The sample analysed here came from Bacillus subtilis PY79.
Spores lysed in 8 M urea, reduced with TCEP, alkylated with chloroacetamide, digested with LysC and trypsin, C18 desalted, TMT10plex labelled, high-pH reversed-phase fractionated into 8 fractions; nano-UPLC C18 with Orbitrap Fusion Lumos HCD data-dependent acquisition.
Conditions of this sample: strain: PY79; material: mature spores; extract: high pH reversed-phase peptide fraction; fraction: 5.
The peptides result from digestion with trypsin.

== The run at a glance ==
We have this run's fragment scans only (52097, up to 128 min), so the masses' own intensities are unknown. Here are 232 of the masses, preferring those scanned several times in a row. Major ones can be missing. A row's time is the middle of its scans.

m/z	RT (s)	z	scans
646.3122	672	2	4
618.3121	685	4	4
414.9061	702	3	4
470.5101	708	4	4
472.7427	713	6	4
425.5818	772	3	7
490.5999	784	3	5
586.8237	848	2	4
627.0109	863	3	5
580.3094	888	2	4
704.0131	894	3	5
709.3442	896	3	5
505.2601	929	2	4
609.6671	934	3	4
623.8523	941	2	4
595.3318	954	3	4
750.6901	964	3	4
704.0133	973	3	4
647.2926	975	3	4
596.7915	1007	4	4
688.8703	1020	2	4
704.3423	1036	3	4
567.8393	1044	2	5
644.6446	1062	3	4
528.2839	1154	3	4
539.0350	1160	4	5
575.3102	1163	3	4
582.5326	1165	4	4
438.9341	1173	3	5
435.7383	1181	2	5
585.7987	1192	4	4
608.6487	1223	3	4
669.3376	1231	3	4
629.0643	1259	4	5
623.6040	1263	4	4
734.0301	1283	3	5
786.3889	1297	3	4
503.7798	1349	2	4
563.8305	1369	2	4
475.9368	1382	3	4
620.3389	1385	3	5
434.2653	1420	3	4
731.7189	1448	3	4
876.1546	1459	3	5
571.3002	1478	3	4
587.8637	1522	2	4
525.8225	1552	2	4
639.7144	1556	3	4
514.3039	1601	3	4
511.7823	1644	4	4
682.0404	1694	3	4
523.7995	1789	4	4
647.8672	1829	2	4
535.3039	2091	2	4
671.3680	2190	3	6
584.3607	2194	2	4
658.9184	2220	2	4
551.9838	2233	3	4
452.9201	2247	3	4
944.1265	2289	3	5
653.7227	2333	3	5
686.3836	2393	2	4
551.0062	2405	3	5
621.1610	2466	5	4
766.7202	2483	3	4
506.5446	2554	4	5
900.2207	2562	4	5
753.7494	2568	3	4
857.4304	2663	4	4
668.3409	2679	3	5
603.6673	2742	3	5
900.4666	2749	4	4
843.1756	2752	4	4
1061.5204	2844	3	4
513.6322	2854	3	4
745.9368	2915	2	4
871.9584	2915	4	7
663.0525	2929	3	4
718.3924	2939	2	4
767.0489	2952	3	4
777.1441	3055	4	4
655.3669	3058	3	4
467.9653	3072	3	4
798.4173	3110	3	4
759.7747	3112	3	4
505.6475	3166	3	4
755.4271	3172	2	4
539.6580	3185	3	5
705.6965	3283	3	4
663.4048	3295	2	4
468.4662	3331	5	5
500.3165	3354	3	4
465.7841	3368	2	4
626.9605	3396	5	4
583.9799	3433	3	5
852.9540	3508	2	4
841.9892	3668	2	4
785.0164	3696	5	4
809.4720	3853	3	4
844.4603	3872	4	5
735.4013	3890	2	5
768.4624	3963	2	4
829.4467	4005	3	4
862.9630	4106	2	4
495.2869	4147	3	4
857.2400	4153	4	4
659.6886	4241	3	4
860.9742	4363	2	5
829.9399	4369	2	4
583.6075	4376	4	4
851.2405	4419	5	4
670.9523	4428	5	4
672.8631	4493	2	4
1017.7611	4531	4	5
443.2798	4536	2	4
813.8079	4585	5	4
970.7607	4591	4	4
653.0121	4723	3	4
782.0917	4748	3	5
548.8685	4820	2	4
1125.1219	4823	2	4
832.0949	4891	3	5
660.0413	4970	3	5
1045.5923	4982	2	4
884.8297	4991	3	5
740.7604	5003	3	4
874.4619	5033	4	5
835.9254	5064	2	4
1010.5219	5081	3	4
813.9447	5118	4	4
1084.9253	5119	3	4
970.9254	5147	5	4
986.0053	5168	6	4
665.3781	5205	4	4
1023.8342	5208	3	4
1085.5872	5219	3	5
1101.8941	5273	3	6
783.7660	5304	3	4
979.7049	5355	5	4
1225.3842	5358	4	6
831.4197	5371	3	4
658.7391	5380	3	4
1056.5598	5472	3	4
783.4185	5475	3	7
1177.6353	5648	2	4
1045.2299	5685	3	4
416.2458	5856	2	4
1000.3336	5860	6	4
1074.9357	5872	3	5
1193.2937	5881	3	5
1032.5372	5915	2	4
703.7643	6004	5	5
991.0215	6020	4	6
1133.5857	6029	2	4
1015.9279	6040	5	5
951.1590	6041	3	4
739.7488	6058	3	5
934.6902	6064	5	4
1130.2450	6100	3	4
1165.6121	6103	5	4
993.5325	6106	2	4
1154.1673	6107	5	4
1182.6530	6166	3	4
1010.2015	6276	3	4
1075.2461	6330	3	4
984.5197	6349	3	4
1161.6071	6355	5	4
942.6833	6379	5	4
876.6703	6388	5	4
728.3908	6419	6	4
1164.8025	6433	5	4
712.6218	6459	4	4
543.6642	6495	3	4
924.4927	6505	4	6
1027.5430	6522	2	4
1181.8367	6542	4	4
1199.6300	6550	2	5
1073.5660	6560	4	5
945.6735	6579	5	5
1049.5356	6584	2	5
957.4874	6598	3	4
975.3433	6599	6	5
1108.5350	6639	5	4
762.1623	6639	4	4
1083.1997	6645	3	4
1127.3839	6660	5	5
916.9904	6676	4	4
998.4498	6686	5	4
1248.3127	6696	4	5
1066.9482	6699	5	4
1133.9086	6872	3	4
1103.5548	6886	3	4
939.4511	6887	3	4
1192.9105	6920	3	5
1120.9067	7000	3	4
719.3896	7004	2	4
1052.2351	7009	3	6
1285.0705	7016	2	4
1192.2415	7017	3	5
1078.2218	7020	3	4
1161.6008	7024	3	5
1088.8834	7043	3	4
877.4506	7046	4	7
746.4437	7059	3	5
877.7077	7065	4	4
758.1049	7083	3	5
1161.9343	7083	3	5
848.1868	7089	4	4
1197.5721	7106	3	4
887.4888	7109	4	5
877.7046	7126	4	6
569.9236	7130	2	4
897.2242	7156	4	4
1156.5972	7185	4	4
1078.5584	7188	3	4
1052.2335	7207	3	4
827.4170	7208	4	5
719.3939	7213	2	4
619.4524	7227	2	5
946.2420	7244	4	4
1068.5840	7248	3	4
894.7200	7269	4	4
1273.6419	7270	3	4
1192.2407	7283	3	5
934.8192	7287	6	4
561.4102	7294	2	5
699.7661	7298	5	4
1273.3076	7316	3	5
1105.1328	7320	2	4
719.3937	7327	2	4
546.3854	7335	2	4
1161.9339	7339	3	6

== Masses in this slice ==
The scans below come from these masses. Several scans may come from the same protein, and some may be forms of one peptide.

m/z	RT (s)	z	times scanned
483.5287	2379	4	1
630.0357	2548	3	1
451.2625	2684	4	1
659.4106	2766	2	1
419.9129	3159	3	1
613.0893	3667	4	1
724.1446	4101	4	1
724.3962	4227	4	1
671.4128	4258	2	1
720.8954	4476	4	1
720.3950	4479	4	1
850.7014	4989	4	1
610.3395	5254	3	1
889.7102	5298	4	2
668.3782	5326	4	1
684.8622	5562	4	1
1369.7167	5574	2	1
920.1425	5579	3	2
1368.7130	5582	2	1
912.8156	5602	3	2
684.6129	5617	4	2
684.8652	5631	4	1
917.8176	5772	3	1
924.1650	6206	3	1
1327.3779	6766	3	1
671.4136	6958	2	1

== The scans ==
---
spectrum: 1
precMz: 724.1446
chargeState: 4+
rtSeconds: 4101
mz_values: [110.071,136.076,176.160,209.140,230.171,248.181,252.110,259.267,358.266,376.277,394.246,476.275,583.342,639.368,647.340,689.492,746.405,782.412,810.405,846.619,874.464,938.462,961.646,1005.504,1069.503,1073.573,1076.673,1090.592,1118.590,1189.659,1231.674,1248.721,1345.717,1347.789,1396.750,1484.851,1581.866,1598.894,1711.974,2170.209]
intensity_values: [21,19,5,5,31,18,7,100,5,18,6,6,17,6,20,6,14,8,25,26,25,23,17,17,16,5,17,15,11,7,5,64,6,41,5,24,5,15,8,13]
Matches: {"[TMT6plex]-M[Oxidation]VGNYQMLLNHVGDDDLK[TMT6plex]K[TMT6plex]": 0.99}
Interpreted peaks:
  376.277 y1
  846.619 y3
  961.646 y4
  1076.673 y5
  1248.721 y7
  1347.789 y8
  1484.851 y9
  1598.894 y10
  1711.974 y11
  476.275 b2
  647.340 b4
  810.405 b5
  938.462 b6
  1069.503 b7
  358.266 y1-H2O
  1581.866 y10-NH3
  583.342 b4-CH4SO
  746.405 b5-CH4SO
  874.464 b6-CH4SO
  1005.504 b7-CH4SO
  1118.590 b8-CH4SO
  1231.674 b9-CH4SO
  1345.717 b10-CH4SO
  782.412 a5
  252.110 internal NH
  110.071 immonium H
  136.076 immonium Y
  230.171 whole tag

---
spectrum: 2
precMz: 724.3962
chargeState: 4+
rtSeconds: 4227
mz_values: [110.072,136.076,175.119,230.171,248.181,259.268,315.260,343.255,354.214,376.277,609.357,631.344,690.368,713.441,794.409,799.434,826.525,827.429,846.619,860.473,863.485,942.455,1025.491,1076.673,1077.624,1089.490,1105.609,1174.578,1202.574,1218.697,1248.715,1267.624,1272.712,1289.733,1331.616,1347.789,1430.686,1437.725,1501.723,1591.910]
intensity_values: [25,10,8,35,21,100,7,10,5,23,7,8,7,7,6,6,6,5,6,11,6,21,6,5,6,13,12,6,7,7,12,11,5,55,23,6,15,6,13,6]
Matches: {"[TMT6plex]-MVGNYQM[Oxidation]LLNHVGDDDLK[TMT6plex]K[TMT6plex] as its M+1 isotope": 0.85}
Interpreted peaks:
  376.277 y1
  846.619 y3
  1076.673 y5
  1248.715 y7
  1347.789 y8
  631.344 b4
  794.409 b5
  110.072 immonium H
  136.076 immonium Y
  230.171 whole tag

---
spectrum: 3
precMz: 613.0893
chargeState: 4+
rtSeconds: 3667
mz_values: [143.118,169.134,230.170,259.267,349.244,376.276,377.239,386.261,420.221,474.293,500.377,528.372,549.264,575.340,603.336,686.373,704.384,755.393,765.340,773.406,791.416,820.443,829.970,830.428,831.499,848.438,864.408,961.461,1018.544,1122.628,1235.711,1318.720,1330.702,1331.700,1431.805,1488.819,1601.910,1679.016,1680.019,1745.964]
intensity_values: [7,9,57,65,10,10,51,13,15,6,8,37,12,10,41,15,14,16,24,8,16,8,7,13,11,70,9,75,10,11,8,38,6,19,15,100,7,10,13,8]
Matches: {"[TMT6plex]-FPETSGIGIK[TMT6plex]PVSEEGTSR": 0.99}
Interpreted peaks:
  420.221 y4
  549.264 y5
  765.340 y7
  864.408 y8
  961.461 y9
  1318.720 y10
  1431.805 y11
  1488.819 y12
  1601.910 y13
  829.970 y14^2+
  1745.964 y15
  377.239 b1
  474.293 b2
  603.336 b3
  704.384 b4
  791.416 b5
  848.438 b6
  1018.544 b8
  686.373 b4-H2O
  773.406 b5-H2O
  830.428 b6-H2O
  349.244 a1
  575.340 a3
  820.443 a6
  528.372 internal GIK[TMT6plex]
  230.170 whole tag

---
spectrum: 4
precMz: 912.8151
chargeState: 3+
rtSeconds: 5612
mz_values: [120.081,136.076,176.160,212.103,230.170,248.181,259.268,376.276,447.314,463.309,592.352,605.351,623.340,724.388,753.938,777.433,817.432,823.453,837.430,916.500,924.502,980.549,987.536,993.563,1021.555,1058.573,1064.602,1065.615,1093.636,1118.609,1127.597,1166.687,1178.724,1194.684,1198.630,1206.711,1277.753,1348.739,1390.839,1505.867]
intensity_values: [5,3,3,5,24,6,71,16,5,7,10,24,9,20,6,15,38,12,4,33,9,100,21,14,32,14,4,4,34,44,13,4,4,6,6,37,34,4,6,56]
Matches: {"[TMT6plex]-FLDPDVAASAAAENAAGLVTC[Carbamidomethyl]SK[TMT6plex]": 0.99}
Interpreted peaks:
  376.276 y1
  463.309 y2
  623.340 y3
  724.388 y4
  823.453 y5
  993.563 y7
  1064.602 y8
  605.351 b3
  817.432 b5
  916.500 b6
  987.536 b7
  1058.573 b8
  1118.609 y9-NH3
  1127.597 b9-H2O
  1198.630 b10-H2O
  120.081 immonium F
  230.170 whole tag
Probable second peptide in the scan: [TMT6plex]-DK[TMT6plex]YDIIALDLPPFGQSEK[TMT6plex], 3+, precursor 912.86. Ions: y3 592.352, y5 777.433, y6 924.502, b4 980.549, y7 1021.555, b5 1093.636, b6 1206.711, b7 1277.753, b8 1390.839, b9 1505.867

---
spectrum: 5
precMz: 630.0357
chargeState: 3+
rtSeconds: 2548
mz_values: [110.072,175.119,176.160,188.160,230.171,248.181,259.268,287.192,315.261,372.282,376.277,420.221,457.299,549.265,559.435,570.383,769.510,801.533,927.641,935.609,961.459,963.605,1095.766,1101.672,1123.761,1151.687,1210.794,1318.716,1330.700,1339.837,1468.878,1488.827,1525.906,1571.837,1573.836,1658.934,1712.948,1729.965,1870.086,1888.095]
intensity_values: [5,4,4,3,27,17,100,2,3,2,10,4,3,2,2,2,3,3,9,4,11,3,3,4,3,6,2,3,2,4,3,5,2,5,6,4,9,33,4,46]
Against scan 3, the neutral mass is about 561.24 Da lighter. Recurring here: that scan's y4, y5, y9, y10 and y12. Moved by the same mass: scan 3's b6 to 287.192 (b1 here), b8 to 457.299 (b3 here).
Matches: {"[TMT6plex]-GIGIK[TMT6plex]PVSEEGTSR": 0.99}
Interpreted peaks:
  175.119 y1
  420.221 y4
  549.265 y5
  961.459 y9
  1318.716 y10
  1488.827 y12
  287.192 b1
  457.299 b3
  570.383 b4
  927.641 b5
  1123.761 b7
  1210.794 b8
  1339.837 b9
  1468.878 b10
  1525.906 b11
  372.282 a2
  1095.766 a7
  1888.095 precursor
  230.171 whole tag

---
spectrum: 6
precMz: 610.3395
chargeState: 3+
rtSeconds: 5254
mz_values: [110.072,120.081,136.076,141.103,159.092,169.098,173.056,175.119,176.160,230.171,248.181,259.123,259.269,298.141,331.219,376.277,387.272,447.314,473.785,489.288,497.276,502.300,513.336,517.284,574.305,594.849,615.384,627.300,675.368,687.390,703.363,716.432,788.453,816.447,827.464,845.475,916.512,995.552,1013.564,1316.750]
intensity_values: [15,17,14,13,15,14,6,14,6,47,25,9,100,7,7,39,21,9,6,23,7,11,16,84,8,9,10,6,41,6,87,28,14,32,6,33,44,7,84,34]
Matches: {"[TMT6plex]-TGEWLPAETLDVIR": 0.99}
Interpreted peaks:
  175.119 y1
  387.272 y3
  502.300 y4
  615.384 y5
  716.432 y6
  845.475 y7
  916.512 y8
  1013.564 y9
  331.219 b1
  517.284 b3
  703.363 b4
  816.447 b5
  827.464 y7-H2O
  995.552 y9-H2O
  489.288 a3
  675.368 a4
  788.453 a5
  141.103 internal PA-CO
  169.098 internal PA
  298.141 internal PAE
  627.300 internal PAETLD
  159.092 immonium W
  230.171 whole tag

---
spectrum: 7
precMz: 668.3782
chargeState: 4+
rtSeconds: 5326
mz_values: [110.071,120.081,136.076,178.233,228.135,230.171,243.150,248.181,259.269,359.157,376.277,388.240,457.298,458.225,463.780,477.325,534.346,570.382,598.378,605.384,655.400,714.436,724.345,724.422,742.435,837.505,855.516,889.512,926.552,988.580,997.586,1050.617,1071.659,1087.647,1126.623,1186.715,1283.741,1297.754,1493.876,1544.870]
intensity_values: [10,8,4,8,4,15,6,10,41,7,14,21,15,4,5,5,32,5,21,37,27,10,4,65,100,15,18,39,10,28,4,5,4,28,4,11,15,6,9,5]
Matches: {"[TMT6plex]-GTPIGSLAAETEQVVVFHAGTK[TMT6plex]": 0.98}
Interpreted peaks:
  376.277 y1
  477.325 y2
  534.346 y3
  605.384 y4
  889.512 y6
  988.580 y7
  1087.647 y8
  1186.715 y9
  1544.870 y12
  388.240 b2
  598.378 b4
  655.400 b5
  742.435 b6
  855.516 b7
  926.552 b8
  997.586 b9
  1126.623 b10
  1297.754 y10-NH3
  724.422 b6-H2O
  837.505 b7-H2O
  457.298 a3
  570.382 a4
  714.436 a6
  228.135 internal QV
  359.157 internal TEQ
  458.225 internal TEQV
  110.071 immonium H
  120.081 immonium F
  230.171 whole tag

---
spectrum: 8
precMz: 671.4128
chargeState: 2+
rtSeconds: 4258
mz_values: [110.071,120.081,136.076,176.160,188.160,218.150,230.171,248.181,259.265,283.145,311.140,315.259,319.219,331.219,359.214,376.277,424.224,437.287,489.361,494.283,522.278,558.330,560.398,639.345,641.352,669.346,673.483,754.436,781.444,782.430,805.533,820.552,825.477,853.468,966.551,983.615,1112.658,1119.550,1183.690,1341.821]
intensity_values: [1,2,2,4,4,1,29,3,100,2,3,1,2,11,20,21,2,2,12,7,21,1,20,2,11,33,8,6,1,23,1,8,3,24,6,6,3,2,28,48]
Matches: {"[TMT6plex]-EYFIAIK[TMT6plex]": 0.99}
Interpreted peaks:
  376.277 y1
  489.361 y2
  560.398 y3
  673.483 y4
  820.552 y5
  983.615 y6
  359.214 b1
  522.278 b2
  669.346 b3
  782.430 b4
  853.468 b5
  966.551 b6
  331.219 a1
  494.283 a2
  641.352 a3
  754.436 a4
  825.477 a5
  1341.821 precursor
  283.145 internal YF-CO
  311.140 internal YF
  424.224 internal YFI
  120.081 immonium F
  136.076 immonium Y
  230.171 whole tag

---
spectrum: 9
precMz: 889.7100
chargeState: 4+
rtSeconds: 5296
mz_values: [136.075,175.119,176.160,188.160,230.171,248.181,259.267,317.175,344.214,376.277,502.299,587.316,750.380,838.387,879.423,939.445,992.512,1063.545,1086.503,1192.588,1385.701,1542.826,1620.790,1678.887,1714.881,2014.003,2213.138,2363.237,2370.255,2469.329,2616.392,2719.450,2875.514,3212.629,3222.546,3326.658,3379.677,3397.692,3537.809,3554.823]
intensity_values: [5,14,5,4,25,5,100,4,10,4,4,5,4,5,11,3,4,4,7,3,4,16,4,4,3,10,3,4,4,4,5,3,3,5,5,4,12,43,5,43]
Matches: {"[TMT6plex]-NWGYELAEK[TMT6plex]EYGDK[TMT6plex]VFTWAQYDR": 0.99}
Interpreted peaks:
  175.119 y1
  838.387 y6
  1086.503 y8
  1542.826 y10
  1714.881 y12
  3212.629 y22
  344.214 b1
  587.316 b3
  750.380 b4
  879.423 b5
  992.512 b6
  1063.545 b7
  1192.588 b8
  1678.887 b10
  2014.003 b13
  502.299 a2
  136.075 immonium Y
  230.171 whole tag

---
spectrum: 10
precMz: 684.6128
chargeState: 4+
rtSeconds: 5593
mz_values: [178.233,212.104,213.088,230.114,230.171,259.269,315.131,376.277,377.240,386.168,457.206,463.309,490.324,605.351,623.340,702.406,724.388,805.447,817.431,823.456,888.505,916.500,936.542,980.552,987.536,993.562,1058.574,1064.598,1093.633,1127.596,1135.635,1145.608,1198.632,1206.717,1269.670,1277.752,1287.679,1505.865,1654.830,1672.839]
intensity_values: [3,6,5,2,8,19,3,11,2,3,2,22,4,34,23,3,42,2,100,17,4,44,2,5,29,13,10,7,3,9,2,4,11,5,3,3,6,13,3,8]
Matches: {"[TMT6plex]-FLDPDVAASAAAQNAAGLVTC[Carbamidomethyl]SK[TMT6plex]": 0.90}
Interpreted peaks:
  376.277 y1
  463.309 y2
  623.340 y3
  724.388 y4
  823.456 y5
  936.542 y6
  993.562 y7
  1064.598 y8
  1135.635 y9
  377.240 b1
  490.324 b2
  605.351 b3
  702.406 b4
  817.431 b5
  916.500 b6
  987.536 b7
  1058.574 b8
  1145.608 b9
  1287.679 b11
  805.447 y5-H2O
  1127.596 b9-H2O
  1198.632 b10-H2O
  1269.670 b11-H2O
  1654.830 b15-NH3
  888.505 a6
  212.104 internal AAS-H2O
  213.088 internal DP
  230.114 internal AAS
  230.171 whole tag

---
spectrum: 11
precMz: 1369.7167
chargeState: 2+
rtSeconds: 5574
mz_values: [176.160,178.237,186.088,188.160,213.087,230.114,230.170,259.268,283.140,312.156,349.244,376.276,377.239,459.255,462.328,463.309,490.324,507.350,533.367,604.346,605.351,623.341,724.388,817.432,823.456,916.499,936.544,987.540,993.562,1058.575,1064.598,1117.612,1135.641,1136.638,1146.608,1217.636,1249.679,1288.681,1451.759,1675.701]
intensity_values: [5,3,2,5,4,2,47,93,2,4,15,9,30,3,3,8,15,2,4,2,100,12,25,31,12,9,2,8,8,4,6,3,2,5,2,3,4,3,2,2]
Matches: {"[TMT6plex]-FLDPDVAASAAAENAAGLVTC[Carbamidomethyl]SK[TMT6plex] as its M+2 isotope": 0.98}
Interpreted peaks:
  376.276 y1
  463.309 y2
  623.341 y3
  724.388 y4
  823.456 y5
  936.544 y6
  993.562 y7
  1064.598 y8
  1135.641 y9
  1249.679 y10
  377.239 b1
  490.324 b2
  605.351 b3
  817.432 b5
  916.499 b6
  987.540 b7
  1058.575 b8
  349.244 a1
  462.328 a2
  186.088 internal NA
  213.087 internal DP
  230.114 internal AAS
  312.156 internal PDV
  230.170 whole tag
  1136.638 y9 isotope

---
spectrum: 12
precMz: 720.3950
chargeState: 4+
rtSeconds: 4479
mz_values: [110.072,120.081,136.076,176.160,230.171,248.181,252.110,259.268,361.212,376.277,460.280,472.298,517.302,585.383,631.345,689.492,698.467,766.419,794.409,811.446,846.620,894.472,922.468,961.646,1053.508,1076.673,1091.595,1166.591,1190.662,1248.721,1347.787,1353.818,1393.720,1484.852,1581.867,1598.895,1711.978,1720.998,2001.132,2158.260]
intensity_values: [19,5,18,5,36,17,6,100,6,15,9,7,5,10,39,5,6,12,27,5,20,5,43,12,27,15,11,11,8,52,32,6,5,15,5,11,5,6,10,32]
Matches: {"[TMT6plex]-MVGNYQMLLNHVGDDDLK[TMT6plex]K[TMT6plex] as its M+1 isotope": 0.99}
Interpreted peaks:
  376.277 y1
  846.620 y3
  961.646 y4
  1076.673 y5
  1248.721 y7
  1347.787 y8
  1484.852 y9
  1598.895 y10
  1711.978 y11
  361.212 b1
  460.280 b2
  517.302 b3
  631.345 b4
  794.409 b5
  922.468 b6
  1053.508 b7
  1166.591 b8
  1393.720 b10
  1581.867 y10-NH3
  766.419 a5
  894.472 a6
  252.110 internal NH
  110.072 immonium H
  136.076 immonium Y
  230.171 whole tag

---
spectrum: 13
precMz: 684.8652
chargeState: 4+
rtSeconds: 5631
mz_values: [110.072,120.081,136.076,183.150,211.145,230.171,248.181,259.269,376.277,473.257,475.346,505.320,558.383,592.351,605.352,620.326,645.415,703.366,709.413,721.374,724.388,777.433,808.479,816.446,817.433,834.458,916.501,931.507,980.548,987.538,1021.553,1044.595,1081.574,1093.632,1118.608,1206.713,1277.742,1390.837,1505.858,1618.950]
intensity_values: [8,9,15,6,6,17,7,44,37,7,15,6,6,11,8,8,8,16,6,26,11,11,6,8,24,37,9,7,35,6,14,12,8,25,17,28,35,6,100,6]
Same neutral mass as scan 4, at another charge and at about the same time. Shared peaks include that scan's b3, b5, b6, b7, y1 and y4.
Matches: {"[TMT6plex]-FLDPDVAASAAAENAAGLVTC[Carbamidomethyl]SK[TMT6plex]": 0.85}
Interpreted peaks:
  376.277 y1
  724.388 y4
  605.352 b3
  817.433 b5
  916.501 b6
  987.538 b7
  1118.608 y9-NH3
  120.081 immonium F
  230.171 whole tag
Probable second peptide in the scan: [TMT6plex]-NEFTLPLVAYNVSGEYSM[Oxidation]VK[TMT6plex], 4+, precursor 684.61. Ions: b2 473.257, y2 475.346, b3 620.326, y4 709.413, b4 721.374, b5 834.458, b6 931.507, b7 1044.595

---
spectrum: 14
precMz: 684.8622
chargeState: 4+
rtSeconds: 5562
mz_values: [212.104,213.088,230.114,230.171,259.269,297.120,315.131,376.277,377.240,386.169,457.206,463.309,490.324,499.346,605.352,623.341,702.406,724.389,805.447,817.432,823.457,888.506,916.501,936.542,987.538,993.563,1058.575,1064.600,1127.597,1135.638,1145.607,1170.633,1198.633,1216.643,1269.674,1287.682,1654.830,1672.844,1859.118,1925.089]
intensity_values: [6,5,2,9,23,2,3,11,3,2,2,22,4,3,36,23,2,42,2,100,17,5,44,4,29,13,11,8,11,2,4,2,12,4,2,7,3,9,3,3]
The same neutral mass as scan 4, in a different charge state. The peaks in common include scan 4's b8, y1, y2, y3, y4, y5, y7 and y8.
Matches: {"[TMT6plex]-FLDPDVAASAAAENAAGLVTC[Carbamidomethyl]SK[TMT6plex]": 0.99}
Interpreted peaks:
  376.277 y1
  463.309 y2
  623.341 y3
  724.389 y4
  823.457 y5
  936.542 y6
  993.563 y7
  1064.600 y8
  1135.638 y9
  377.240 b1
  490.324 b2
  605.352 b3
  702.406 b4
  817.432 b5
  916.501 b6
  987.538 b7
  1058.575 b8
  1145.607 b9
  1216.643 b10
  1287.682 b11
  1672.844 b15
  805.447 y5-H2O
  1127.597 b9-H2O
  1198.633 b10-H2O
  1269.674 b11-H2O
  1654.830 b15-H2O
  888.506 a6
  212.104 internal AAS-H2O
  213.088 internal DP
  230.114 internal AAS
  297.120 internal AEN-H2O
  315.131 internal AEN
  386.169 internal AAEN
  230.171 whole tag

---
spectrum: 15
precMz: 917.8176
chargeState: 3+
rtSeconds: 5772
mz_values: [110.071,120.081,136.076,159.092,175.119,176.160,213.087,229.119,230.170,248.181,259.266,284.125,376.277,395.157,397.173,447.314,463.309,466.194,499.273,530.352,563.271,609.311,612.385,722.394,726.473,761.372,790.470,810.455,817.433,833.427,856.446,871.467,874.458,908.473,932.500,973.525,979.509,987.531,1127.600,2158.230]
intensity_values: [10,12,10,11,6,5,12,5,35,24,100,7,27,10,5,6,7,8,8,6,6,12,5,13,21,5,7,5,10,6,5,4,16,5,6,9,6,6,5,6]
Matches: unidentified

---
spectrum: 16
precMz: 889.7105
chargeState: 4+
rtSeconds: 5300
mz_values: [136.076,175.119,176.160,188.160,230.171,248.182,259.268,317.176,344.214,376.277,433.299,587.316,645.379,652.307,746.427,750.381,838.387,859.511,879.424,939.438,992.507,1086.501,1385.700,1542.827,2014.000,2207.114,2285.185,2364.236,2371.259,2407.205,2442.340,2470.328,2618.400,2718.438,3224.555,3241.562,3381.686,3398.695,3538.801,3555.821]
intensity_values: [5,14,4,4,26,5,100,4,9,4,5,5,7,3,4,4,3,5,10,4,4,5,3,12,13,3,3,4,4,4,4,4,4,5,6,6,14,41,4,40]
The same precursor as scan 9 and at about the same time. Recurring here: that scan's b4, b5, b6, b13, y1, y6, y8 and y10.
Matches: {"[TMT6plex]-NWGYELAEK[TMT6plex]EYGDK[TMT6plex]VFTWAQYDR": 0.99}
Interpreted peaks:
  175.119 y1
  652.307 y5
  838.387 y6
  939.438 y7
  1086.501 y8
  1542.827 y10
  2364.236 y15
  344.214 b1
  587.316 b3
  750.381 b4
  879.424 b5
  992.507 b6
  2014.000 b13
  2371.259 b14
  2470.328 b15
  2718.438 b17
  3381.686 b22
  2442.340 a15
  3555.821 precursor
  136.076 immonium Y
  230.171 whole tag

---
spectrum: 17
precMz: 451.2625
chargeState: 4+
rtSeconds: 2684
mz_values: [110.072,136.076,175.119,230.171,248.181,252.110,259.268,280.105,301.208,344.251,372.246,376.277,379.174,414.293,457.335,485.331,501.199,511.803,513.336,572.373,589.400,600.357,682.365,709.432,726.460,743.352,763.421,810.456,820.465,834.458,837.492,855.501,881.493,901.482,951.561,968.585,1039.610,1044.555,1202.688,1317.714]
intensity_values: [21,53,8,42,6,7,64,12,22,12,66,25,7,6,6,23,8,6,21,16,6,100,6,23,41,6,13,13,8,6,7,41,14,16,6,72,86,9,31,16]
Matches: {"[TMT6plex]-AAIDYAIEHGRK[TMT6plex]": 0.99}
Interpreted peaks:
  376.277 y1
  589.400 y3
  726.460 y4
  855.501 y5
  968.585 y6
  1202.688 y8
  1317.714 y9
  301.208 b1
  372.246 b2
  485.331 b3
  600.357 b4
  763.421 b5
  834.458 b6
  572.373 y3-NH3
  709.432 y4-NH3
  837.492 y5-H2O
  951.561 y6-NH3
  511.803 y7-NH3^2+
  344.251 a2
  457.335 a3
  110.072 immonium H
  136.076 immonium Y
  230.171 whole tag

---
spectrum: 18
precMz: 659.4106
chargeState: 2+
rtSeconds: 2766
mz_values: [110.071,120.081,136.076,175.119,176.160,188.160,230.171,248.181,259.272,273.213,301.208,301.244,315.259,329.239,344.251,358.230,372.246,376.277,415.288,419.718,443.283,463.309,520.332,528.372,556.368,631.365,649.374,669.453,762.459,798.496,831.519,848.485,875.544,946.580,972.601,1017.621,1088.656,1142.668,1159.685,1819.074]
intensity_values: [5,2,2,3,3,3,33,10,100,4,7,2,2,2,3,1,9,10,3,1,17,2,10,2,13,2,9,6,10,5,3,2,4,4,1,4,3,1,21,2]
Matches: {"[TMT6plex]-AAAIIEGSK[TMT6plex]": 0.99}
Interpreted peaks:
  376.277 y1
  463.309 y2
  520.332 y3
  649.374 y4
  762.459 y5
  875.544 y6
  946.580 y7
  1017.621 y8
  301.208 b1
  372.246 b2
  443.283 b3
  556.368 b4
  669.453 b5
  798.496 b6
  631.365 y4-H2O
  273.213 a1
  344.251 a2
  415.288 a3
  528.372 a4
  230.171 whole tag

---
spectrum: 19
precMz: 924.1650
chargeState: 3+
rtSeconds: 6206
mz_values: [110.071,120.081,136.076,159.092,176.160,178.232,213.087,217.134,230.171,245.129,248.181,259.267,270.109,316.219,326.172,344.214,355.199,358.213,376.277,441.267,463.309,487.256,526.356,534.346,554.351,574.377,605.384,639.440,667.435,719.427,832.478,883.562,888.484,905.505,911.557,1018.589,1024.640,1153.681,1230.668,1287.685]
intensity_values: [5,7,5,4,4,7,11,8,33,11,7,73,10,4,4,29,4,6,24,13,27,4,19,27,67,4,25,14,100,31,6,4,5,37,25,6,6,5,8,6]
Matches: {"[TMT6plex]-NPIIPFIEGDGTGPDIWNAASK[TMT6plex]": 0.99}
Interpreted peaks:
  376.277 y1
  463.309 y2
  534.346 y3
  605.384 y4
  719.427 y5
  905.505 y6
  1018.589 y7
  1230.668 y9
  1287.685 y10
  344.214 b1
  441.267 b2
  554.351 b3
  667.435 b4
  911.557 b6
  1024.640 b7
  1153.681 b8
  888.484 y6-NH3
  316.219 a1
  526.356 a3
  639.440 a4
  883.562 a6
  213.087 internal PD
  217.134 internal PF-CO
  245.129 internal PF
  270.109 internal GPD
  326.172 internal PDI
  358.213 internal IPF
  487.256 internal PFIE
  120.081 immonium F
  159.092 immonium W
  230.171 whole tag

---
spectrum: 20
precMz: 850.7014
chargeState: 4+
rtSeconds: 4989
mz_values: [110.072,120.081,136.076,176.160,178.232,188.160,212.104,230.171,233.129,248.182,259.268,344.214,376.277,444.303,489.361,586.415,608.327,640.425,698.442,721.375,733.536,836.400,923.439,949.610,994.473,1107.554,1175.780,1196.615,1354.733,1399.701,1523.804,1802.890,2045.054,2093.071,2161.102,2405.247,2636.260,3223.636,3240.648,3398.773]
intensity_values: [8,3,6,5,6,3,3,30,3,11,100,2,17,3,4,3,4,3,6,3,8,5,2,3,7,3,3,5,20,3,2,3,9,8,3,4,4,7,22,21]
Matches: {"[TMT6plex]-FTEGAFK[TMT6plex]N[Deamidated]WGYELAEK[TMT6plex]EYGDK[TMT6plex]": 0.55}
Interpreted peaks:
  376.277 y1
  2161.102 y14
  1354.733 b8
  1523.804 b9-NH3
  120.081 immonium F
  136.076 immonium Y
  230.171 whole tag

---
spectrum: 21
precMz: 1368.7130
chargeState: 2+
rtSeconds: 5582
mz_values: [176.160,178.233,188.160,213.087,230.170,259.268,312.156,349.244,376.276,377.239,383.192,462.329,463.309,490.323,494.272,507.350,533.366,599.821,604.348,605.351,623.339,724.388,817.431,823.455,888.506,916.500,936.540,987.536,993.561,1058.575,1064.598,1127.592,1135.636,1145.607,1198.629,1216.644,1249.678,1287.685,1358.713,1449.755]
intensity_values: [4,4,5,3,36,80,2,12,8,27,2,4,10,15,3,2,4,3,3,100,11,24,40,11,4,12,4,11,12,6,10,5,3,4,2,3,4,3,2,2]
The same neutral mass as scan 14, at another charge and at about the same time. Shared peaks include that scan's y2, y3, y4, y5, y6, y7, y8 and y9.
Matches: {"[TMT6plex]-FLDPDVAASAAAENAAGLVTC[Carbamidomethyl]SK[TMT6plex]": 0.99}
Interpreted peaks:
  376.276 y1
  463.309 y2
  623.339 y3
  724.388 y4
  823.455 y5
  936.540 y6
  993.561 y7
  1064.598 y8
  1135.636 y9
  1249.678 y10
  1449.755 y12
  377.239 b1
  490.323 b2
  605.351 b3
  817.431 b5
  916.500 b6
  987.536 b7
  1058.575 b8
  1145.607 b9
  1216.644 b10
  1287.685 b11
  1358.713 b12
  1127.592 b9-H2O
  1198.629 b10-H2O
  349.244 a1
  462.329 a2
  888.506 a6
  213.087 internal DP
  312.156 internal PDV
  383.192 internal PDVA
  230.170 whole tag

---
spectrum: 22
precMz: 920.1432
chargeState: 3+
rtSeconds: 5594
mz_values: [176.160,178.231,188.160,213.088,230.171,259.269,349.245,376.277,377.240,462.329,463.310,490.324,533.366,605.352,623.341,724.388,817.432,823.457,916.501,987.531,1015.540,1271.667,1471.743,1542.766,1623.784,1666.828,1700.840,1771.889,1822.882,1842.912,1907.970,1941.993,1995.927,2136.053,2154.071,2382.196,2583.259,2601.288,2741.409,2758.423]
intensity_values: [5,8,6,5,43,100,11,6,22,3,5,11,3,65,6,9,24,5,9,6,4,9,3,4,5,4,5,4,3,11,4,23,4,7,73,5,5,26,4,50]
Compared with scan 13, this peptide measures about 21.98 Da heavier. Recurring here: that scan's b3, b5, b6, b7, y1 and y4.
Matches: {"[TMT6plex]-FLDPDVAASAAAENAAGLVTC[Carbamidomethyl]SK[TMT6plex] with a sodium ion in place of a proton (+21.982 Da); the site is not settled": 0.90}
Interpreted peaks:
  376.277 y1
  463.310 y2
  623.341 y3
  724.388 y4
  823.457 y5
  1471.743 y12
  1700.840 y15
  1771.889 y16
  1842.912 y17
  1941.993 y18
  2154.071 y20
  2382.196 y22
  377.240 b1
  490.324 b2
  605.352 b3
  817.432 b5
  916.501 b6
  987.531 b7
  1623.784 b14
  1822.882 b17
  349.245 a1
  462.329 a2
  2758.423 precursor
  213.088 internal DP
  230.171 whole tag

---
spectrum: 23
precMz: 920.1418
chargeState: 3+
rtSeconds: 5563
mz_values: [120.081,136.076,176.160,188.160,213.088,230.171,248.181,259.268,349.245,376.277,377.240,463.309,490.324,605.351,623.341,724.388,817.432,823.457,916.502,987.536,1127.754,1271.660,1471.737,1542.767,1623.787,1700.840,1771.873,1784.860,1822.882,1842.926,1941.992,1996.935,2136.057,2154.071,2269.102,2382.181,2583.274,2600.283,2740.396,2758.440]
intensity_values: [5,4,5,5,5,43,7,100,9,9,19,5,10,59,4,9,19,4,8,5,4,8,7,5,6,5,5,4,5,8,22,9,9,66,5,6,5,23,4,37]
The same precursor as scan 22. Shared peaks include that scan's y5, y12, y15, y16, y17, y18, y20 and y22.
Matches: {"[TMT6plex]-FLDPDVAASAAAENAAGLVTC[Carbamidomethyl]SK[TMT6plex], carrying a sodium ion in place of a proton (+21.982 Da) at an undetermined site": 0.90}
Interpreted peaks:
  376.277 y1
  463.309 y2
  623.341 y3
  724.388 y4
  823.457 y5
  1471.737 y12
  1542.767 y13
  1700.840 y15
  1771.873 y16
  1842.926 y17
  1941.992 y18
  2154.071 y20
  2269.102 y21
  2382.181 y22
  377.240 b1
  490.324 b2
  605.351 b3
  817.432 b5
  916.502 b6
  987.536 b7
  1623.787 b14
  1822.882 b17
  349.245 a1
  213.088 internal DP
  120.081 immonium F
  230.171 whole tag

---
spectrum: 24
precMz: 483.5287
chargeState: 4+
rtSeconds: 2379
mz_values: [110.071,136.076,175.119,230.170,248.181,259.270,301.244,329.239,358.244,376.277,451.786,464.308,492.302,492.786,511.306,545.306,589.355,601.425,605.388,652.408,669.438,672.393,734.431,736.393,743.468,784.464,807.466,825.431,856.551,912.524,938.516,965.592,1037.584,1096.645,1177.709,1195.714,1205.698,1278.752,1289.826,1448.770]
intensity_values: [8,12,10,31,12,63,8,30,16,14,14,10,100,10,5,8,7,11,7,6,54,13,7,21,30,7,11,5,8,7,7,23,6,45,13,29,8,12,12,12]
Matches: {"[TMT6plex]-VYPM[Oxidation]VIAQDHK[TMT6plex]R": 0.99}
Interpreted peaks:
  175.119 y1
  669.438 y3
  784.464 y4
  912.524 y5
  1096.645 y7
  1195.714 y8
  329.239 b1
  492.302 b2
  589.355 b3
  736.393 b4
  652.408 y3-NH3
  1177.709 y8-H2O
  1278.752 y9-CH4SO
  672.393 b4-CH4SO
  301.244 a1
  464.308 a2
  110.071 immonium H
  136.076 immonium Y
  230.170 whole tag

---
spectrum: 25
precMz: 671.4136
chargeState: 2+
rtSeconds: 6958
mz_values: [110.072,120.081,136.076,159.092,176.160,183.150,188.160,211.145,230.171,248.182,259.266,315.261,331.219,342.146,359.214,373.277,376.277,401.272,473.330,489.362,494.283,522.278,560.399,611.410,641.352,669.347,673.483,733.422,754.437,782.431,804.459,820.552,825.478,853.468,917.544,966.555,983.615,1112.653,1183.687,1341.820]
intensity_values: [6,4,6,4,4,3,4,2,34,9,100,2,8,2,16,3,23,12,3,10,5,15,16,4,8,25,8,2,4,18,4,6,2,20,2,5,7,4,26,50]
The same precursor as scan 8, but 45 min later. Recurring here: scan 8's b5, b6, y1, y2, y3, y4, y5 and y6.
Matches: {"[TMT6plex]-EYFIAIK[TMT6plex]": 0.99}
Interpreted peaks:
  376.277 y1
  489.362 y2
  560.399 y3
  673.483 y4
  820.552 y5
  983.615 y6
  359.214 b1
  522.278 b2
  669.347 b3
  782.431 b4
  853.468 b5
  966.555 b6
  331.219 a1
  494.283 a2
  641.352 a3
  754.437 a4
  825.478 a5
  1341.820 precursor
  120.081 immonium F
  136.076 immonium Y
  230.171 whole tag

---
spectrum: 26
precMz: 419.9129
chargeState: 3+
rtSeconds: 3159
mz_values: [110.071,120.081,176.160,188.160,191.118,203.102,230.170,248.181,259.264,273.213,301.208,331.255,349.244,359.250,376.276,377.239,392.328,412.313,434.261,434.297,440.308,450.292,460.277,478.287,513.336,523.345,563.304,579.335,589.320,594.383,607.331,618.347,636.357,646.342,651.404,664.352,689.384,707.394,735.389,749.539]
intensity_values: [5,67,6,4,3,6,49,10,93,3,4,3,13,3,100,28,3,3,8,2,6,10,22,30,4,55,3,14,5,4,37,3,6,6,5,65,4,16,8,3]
Matches: {"[TMT6plex]-FTEGAFK[TMT6plex]": 0.99}
Interpreted peaks:
  376.276 y1
  523.345 y2
  594.383 y3
  651.404 y4
  377.239 b1
  478.287 b2
  607.331 b3
  664.352 b4
  735.389 b5
  359.250 y1-NH3
  460.277 b2-H2O
  589.320 b3-H2O
  646.342 b4-H2O
  349.244 a1
  450.292 a2
  579.335 a3
  636.357 a4
  707.394 a5
  120.081 immonium F
  230.170 whole tag

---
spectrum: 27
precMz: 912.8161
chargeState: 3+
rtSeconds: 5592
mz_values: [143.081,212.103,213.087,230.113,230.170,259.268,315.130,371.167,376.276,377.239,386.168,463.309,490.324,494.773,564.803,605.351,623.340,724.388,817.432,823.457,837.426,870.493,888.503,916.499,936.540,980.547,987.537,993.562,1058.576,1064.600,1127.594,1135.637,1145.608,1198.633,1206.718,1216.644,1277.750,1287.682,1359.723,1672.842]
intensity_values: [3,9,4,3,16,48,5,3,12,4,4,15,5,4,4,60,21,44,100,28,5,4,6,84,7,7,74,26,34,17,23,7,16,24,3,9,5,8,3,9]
Same precursor as scan 4 and at about the same time. Shared peaks include scan 4's b8, y1, y2, y3, y4, y5, y7 and y8.
Matches: {"[TMT6plex]-FLDPDVAASAAAENAAGLVTC[Carbamidomethyl]SK[TMT6plex]": 0.99}
Interpreted peaks:
  376.276 y1
  463.309 y2
  623.340 y3
  724.388 y4
  823.457 y5
  936.540 y6
  993.562 y7
  1064.600 y8
  1135.637 y9
  377.239 b1
  490.324 b2
  605.351 b3
  817.432 b5
  916.499 b6
  987.537 b7
  1058.576 b8
  1145.608 b9
  1216.644 b10
  1287.682 b11
  1672.842 b15
  1127.594 b9-H2O
  1198.633 b10-H2O
  888.503 a6
  143.081 internal AA
  212.103 internal AAS-H2O
  213.087 internal DP
  230.113 internal AAS
  315.130 internal AEN
  386.168 internal AAEN
  230.170 whole tag

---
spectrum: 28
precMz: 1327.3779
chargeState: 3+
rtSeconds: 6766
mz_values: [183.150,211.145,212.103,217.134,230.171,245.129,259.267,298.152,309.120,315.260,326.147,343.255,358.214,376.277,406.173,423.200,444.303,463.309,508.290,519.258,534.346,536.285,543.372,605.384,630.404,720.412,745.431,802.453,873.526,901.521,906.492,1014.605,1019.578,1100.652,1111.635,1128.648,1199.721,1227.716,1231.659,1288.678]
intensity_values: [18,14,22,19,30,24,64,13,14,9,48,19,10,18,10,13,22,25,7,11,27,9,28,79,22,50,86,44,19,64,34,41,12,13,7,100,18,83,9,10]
Compared with scan 19, the neutral mass is about 1209.64 Da heavier. Recurring here: that scan's y1, y2, y3 and y4.
Matches: {"[TMT6plex]-ITVSN[Deamidated]GVLNVPNNPIIPFIEGDGTGPDIWN[Deamidated]AASK[TMT6plex]": 0.99}
Interpreted peaks:
  376.277 y1
  463.309 y2
  534.346 y3
  605.384 y4
  720.412 y5
  906.492 y6
  1019.578 y7
  1231.659 y9
  1288.678 y10
  343.255 b1
  444.303 b2
  543.372 b3
  630.404 b4
  745.431 b5
  802.453 b6
  901.521 b7
  1014.605 b8
  1128.648 b9
  1227.716 b10
  315.260 a1
  873.526 a7
  1100.652 a9
  1199.721 a10
  183.150 internal PI-CO
  211.145 internal PI
  212.103 internal PN
  217.134 internal PF-CO
  245.129 internal PF
  326.147 internal PNN
  358.214 internal IPF
  423.200 internal PNNP
  536.285 internal PNNPI
  230.171 whole tag

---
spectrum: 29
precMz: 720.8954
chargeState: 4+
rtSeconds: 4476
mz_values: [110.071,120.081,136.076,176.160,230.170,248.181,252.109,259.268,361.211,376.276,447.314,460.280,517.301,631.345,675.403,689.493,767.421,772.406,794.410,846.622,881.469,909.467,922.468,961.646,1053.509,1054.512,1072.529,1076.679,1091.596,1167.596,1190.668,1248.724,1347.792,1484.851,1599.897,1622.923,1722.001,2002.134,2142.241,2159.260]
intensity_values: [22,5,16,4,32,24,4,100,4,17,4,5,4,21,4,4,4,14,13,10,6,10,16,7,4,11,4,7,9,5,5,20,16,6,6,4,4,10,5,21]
Matches: {"[TMT6plex]-MVGNYQMLLNHVGDDDLK[TMT6plex]K[TMT6plex] as its M+3 isotope": 0.80, "[TMT6plex]-MVGNYQMLLN[Deamidated]HVGDDDLK[TMT6plex]K[TMT6plex] as its M+2 isotope": 0.20}
A deamidated peptide is hard to tell from a heavier isotope of the unmodified one.
Interpreted peaks, assuming the first:
  376.276 y1
  846.622 y3
  961.646 y4
  1076.679 y5
  1248.724 y7
  1347.792 y8
  1484.851 y9
  361.211 b1
  460.280 b2
  517.301 b3
  631.345 b4
  794.410 b5
  922.468 b6
  1053.509 b7
  110.071 immonium H
  136.076 immonium Y
  230.170 whole tag
  1054.512 b7 isotope

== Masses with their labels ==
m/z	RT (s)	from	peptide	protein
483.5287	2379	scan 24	[TMT6plex]-VYPM[Oxidation]VIAQDHK[TMT6plex]R	purD
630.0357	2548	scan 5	[TMT6plex]-GIGIK[TMT6plex]PVSEEGTSR	icd
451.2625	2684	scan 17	[TMT6plex]-AAIDYAIEHGRK[TMT6plex]	icd
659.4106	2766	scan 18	[TMT6plex]-AAAIIEGSK[TMT6plex]	purD
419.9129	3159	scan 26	[TMT6plex]-FTEGAFK[TMT6plex]	icd
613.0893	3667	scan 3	[TMT6plex]-FPETSGIGIK[TMT6plex]PVSEEGTSR	icd
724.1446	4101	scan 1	[TMT6plex]-M[Oxidation]VGNYQMLLNHVGDDDLK[TMT6plex]K[TMT6plex]	yvdQ
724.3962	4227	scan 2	[TMT6plex]-MVGNYQM[Oxidation]LLNHVGDDDLK[TMT6plex]K[TMT6plex] as its M+1 isotope	yvdQ
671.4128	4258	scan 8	[TMT6plex]-EYFIAIK[TMT6plex]	icd
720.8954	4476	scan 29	[TMT6plex]-MVGNYQMLLNHVGDDDLK[TMT6plex]K[TMT6plex] as its M+3 isotope (uncertain)	yvdQ
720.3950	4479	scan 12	[TMT6plex]-MVGNYQMLLNHVGDDDLK[TMT6plex]K[TMT6plex] as its M+1 isotope	yvdQ
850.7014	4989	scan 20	[TMT6plex]-FTEGAFK[TMT6plex]N[Deamidated]WGYELAEK[TMT6plex]EYGDK[TMT6plex] (uncertain)	icd, if the peptide is right
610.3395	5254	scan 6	[TMT6plex]-TGEWLPAETLDVIR	icd
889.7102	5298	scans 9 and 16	[TMT6plex]-NWGYELAEK[TMT6plex]EYGDK[TMT6plex]VFTWAQYDR	icd
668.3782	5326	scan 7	[TMT6plex]-GTPIGSLAAETEQVVVFHAGTK[TMT6plex]	purD
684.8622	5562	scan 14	[TMT6plex]-FLDPDVAASAAAENAAGLVTC[Carbamidomethyl]SK[TMT6plex]	yvdQ
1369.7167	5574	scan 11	[TMT6plex]-FLDPDVAASAAAENAAGLVTC[Carbamidomethyl]SK[TMT6plex] as its M+2 isotope	yvdQ
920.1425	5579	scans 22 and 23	[TMT6plex]-FLDPDVAASAAAENAAGLVTC[Carbamidomethyl]SK[TMT6plex] plus a sodium ion in place of a proton (+21.982 Da), site not determined	yvdQ
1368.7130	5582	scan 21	[TMT6plex]-FLDPDVAASAAAENAAGLVTC[Carbamidomethyl]SK[TMT6plex]	yvdQ
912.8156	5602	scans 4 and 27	[TMT6plex]-FLDPDVAASAAAENAAGLVTC[Carbamidomethyl]SK[TMT6plex]	yvdQ
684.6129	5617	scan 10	[TMT6plex]-FLDPDVAASAAAQNAAGLVTC[Carbamidomethyl]SK[TMT6plex]	a variant or close relative of yvdQ
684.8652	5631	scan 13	[TMT6plex]-FLDPDVAASAAAENAAGLVTC[Carbamidomethyl]SK[TMT6plex]	yvdQ
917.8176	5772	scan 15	no label	-
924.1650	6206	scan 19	[TMT6plex]-NPIIPFIEGDGTGPDIWNAASK[TMT6plex]	icd
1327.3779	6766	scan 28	[TMT6plex]-ITVSN[Deamidated]GVLNVPNNPIIPFIEGDGTGPDIWN[Deamidated]AASK[TMT6plex]	icd
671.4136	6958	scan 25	[TMT6plex]-EYFIAIK[TMT6plex]	icd

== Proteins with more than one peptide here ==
- Scans 1, 2, 4, 10, 11, 12, 13, 14, 21, 22, 23, 27 and 29: 3 peptides of Uncharacterized protein YvdQ (yvdQ, O06998) or of its close relatives.
- Scans 3, 5, 6, 8, 9, 16, 17, 19, 25, 26 and 28: 9 peptides of Isocitrate dehydrogenase [NADP] (icd, P39126). These scans cover residues 7-40, 71-91, 181-199, 203-214 and 227-256 of its 423 residues. Scan 20 may belong here too.
- Scans 7, 18 and 24: 3 peptides of Phosphoribosylamine--glycine ligase (purD, P12039). These scans cover residues 95-103, 204-215 and 343-364 of its 422 residues.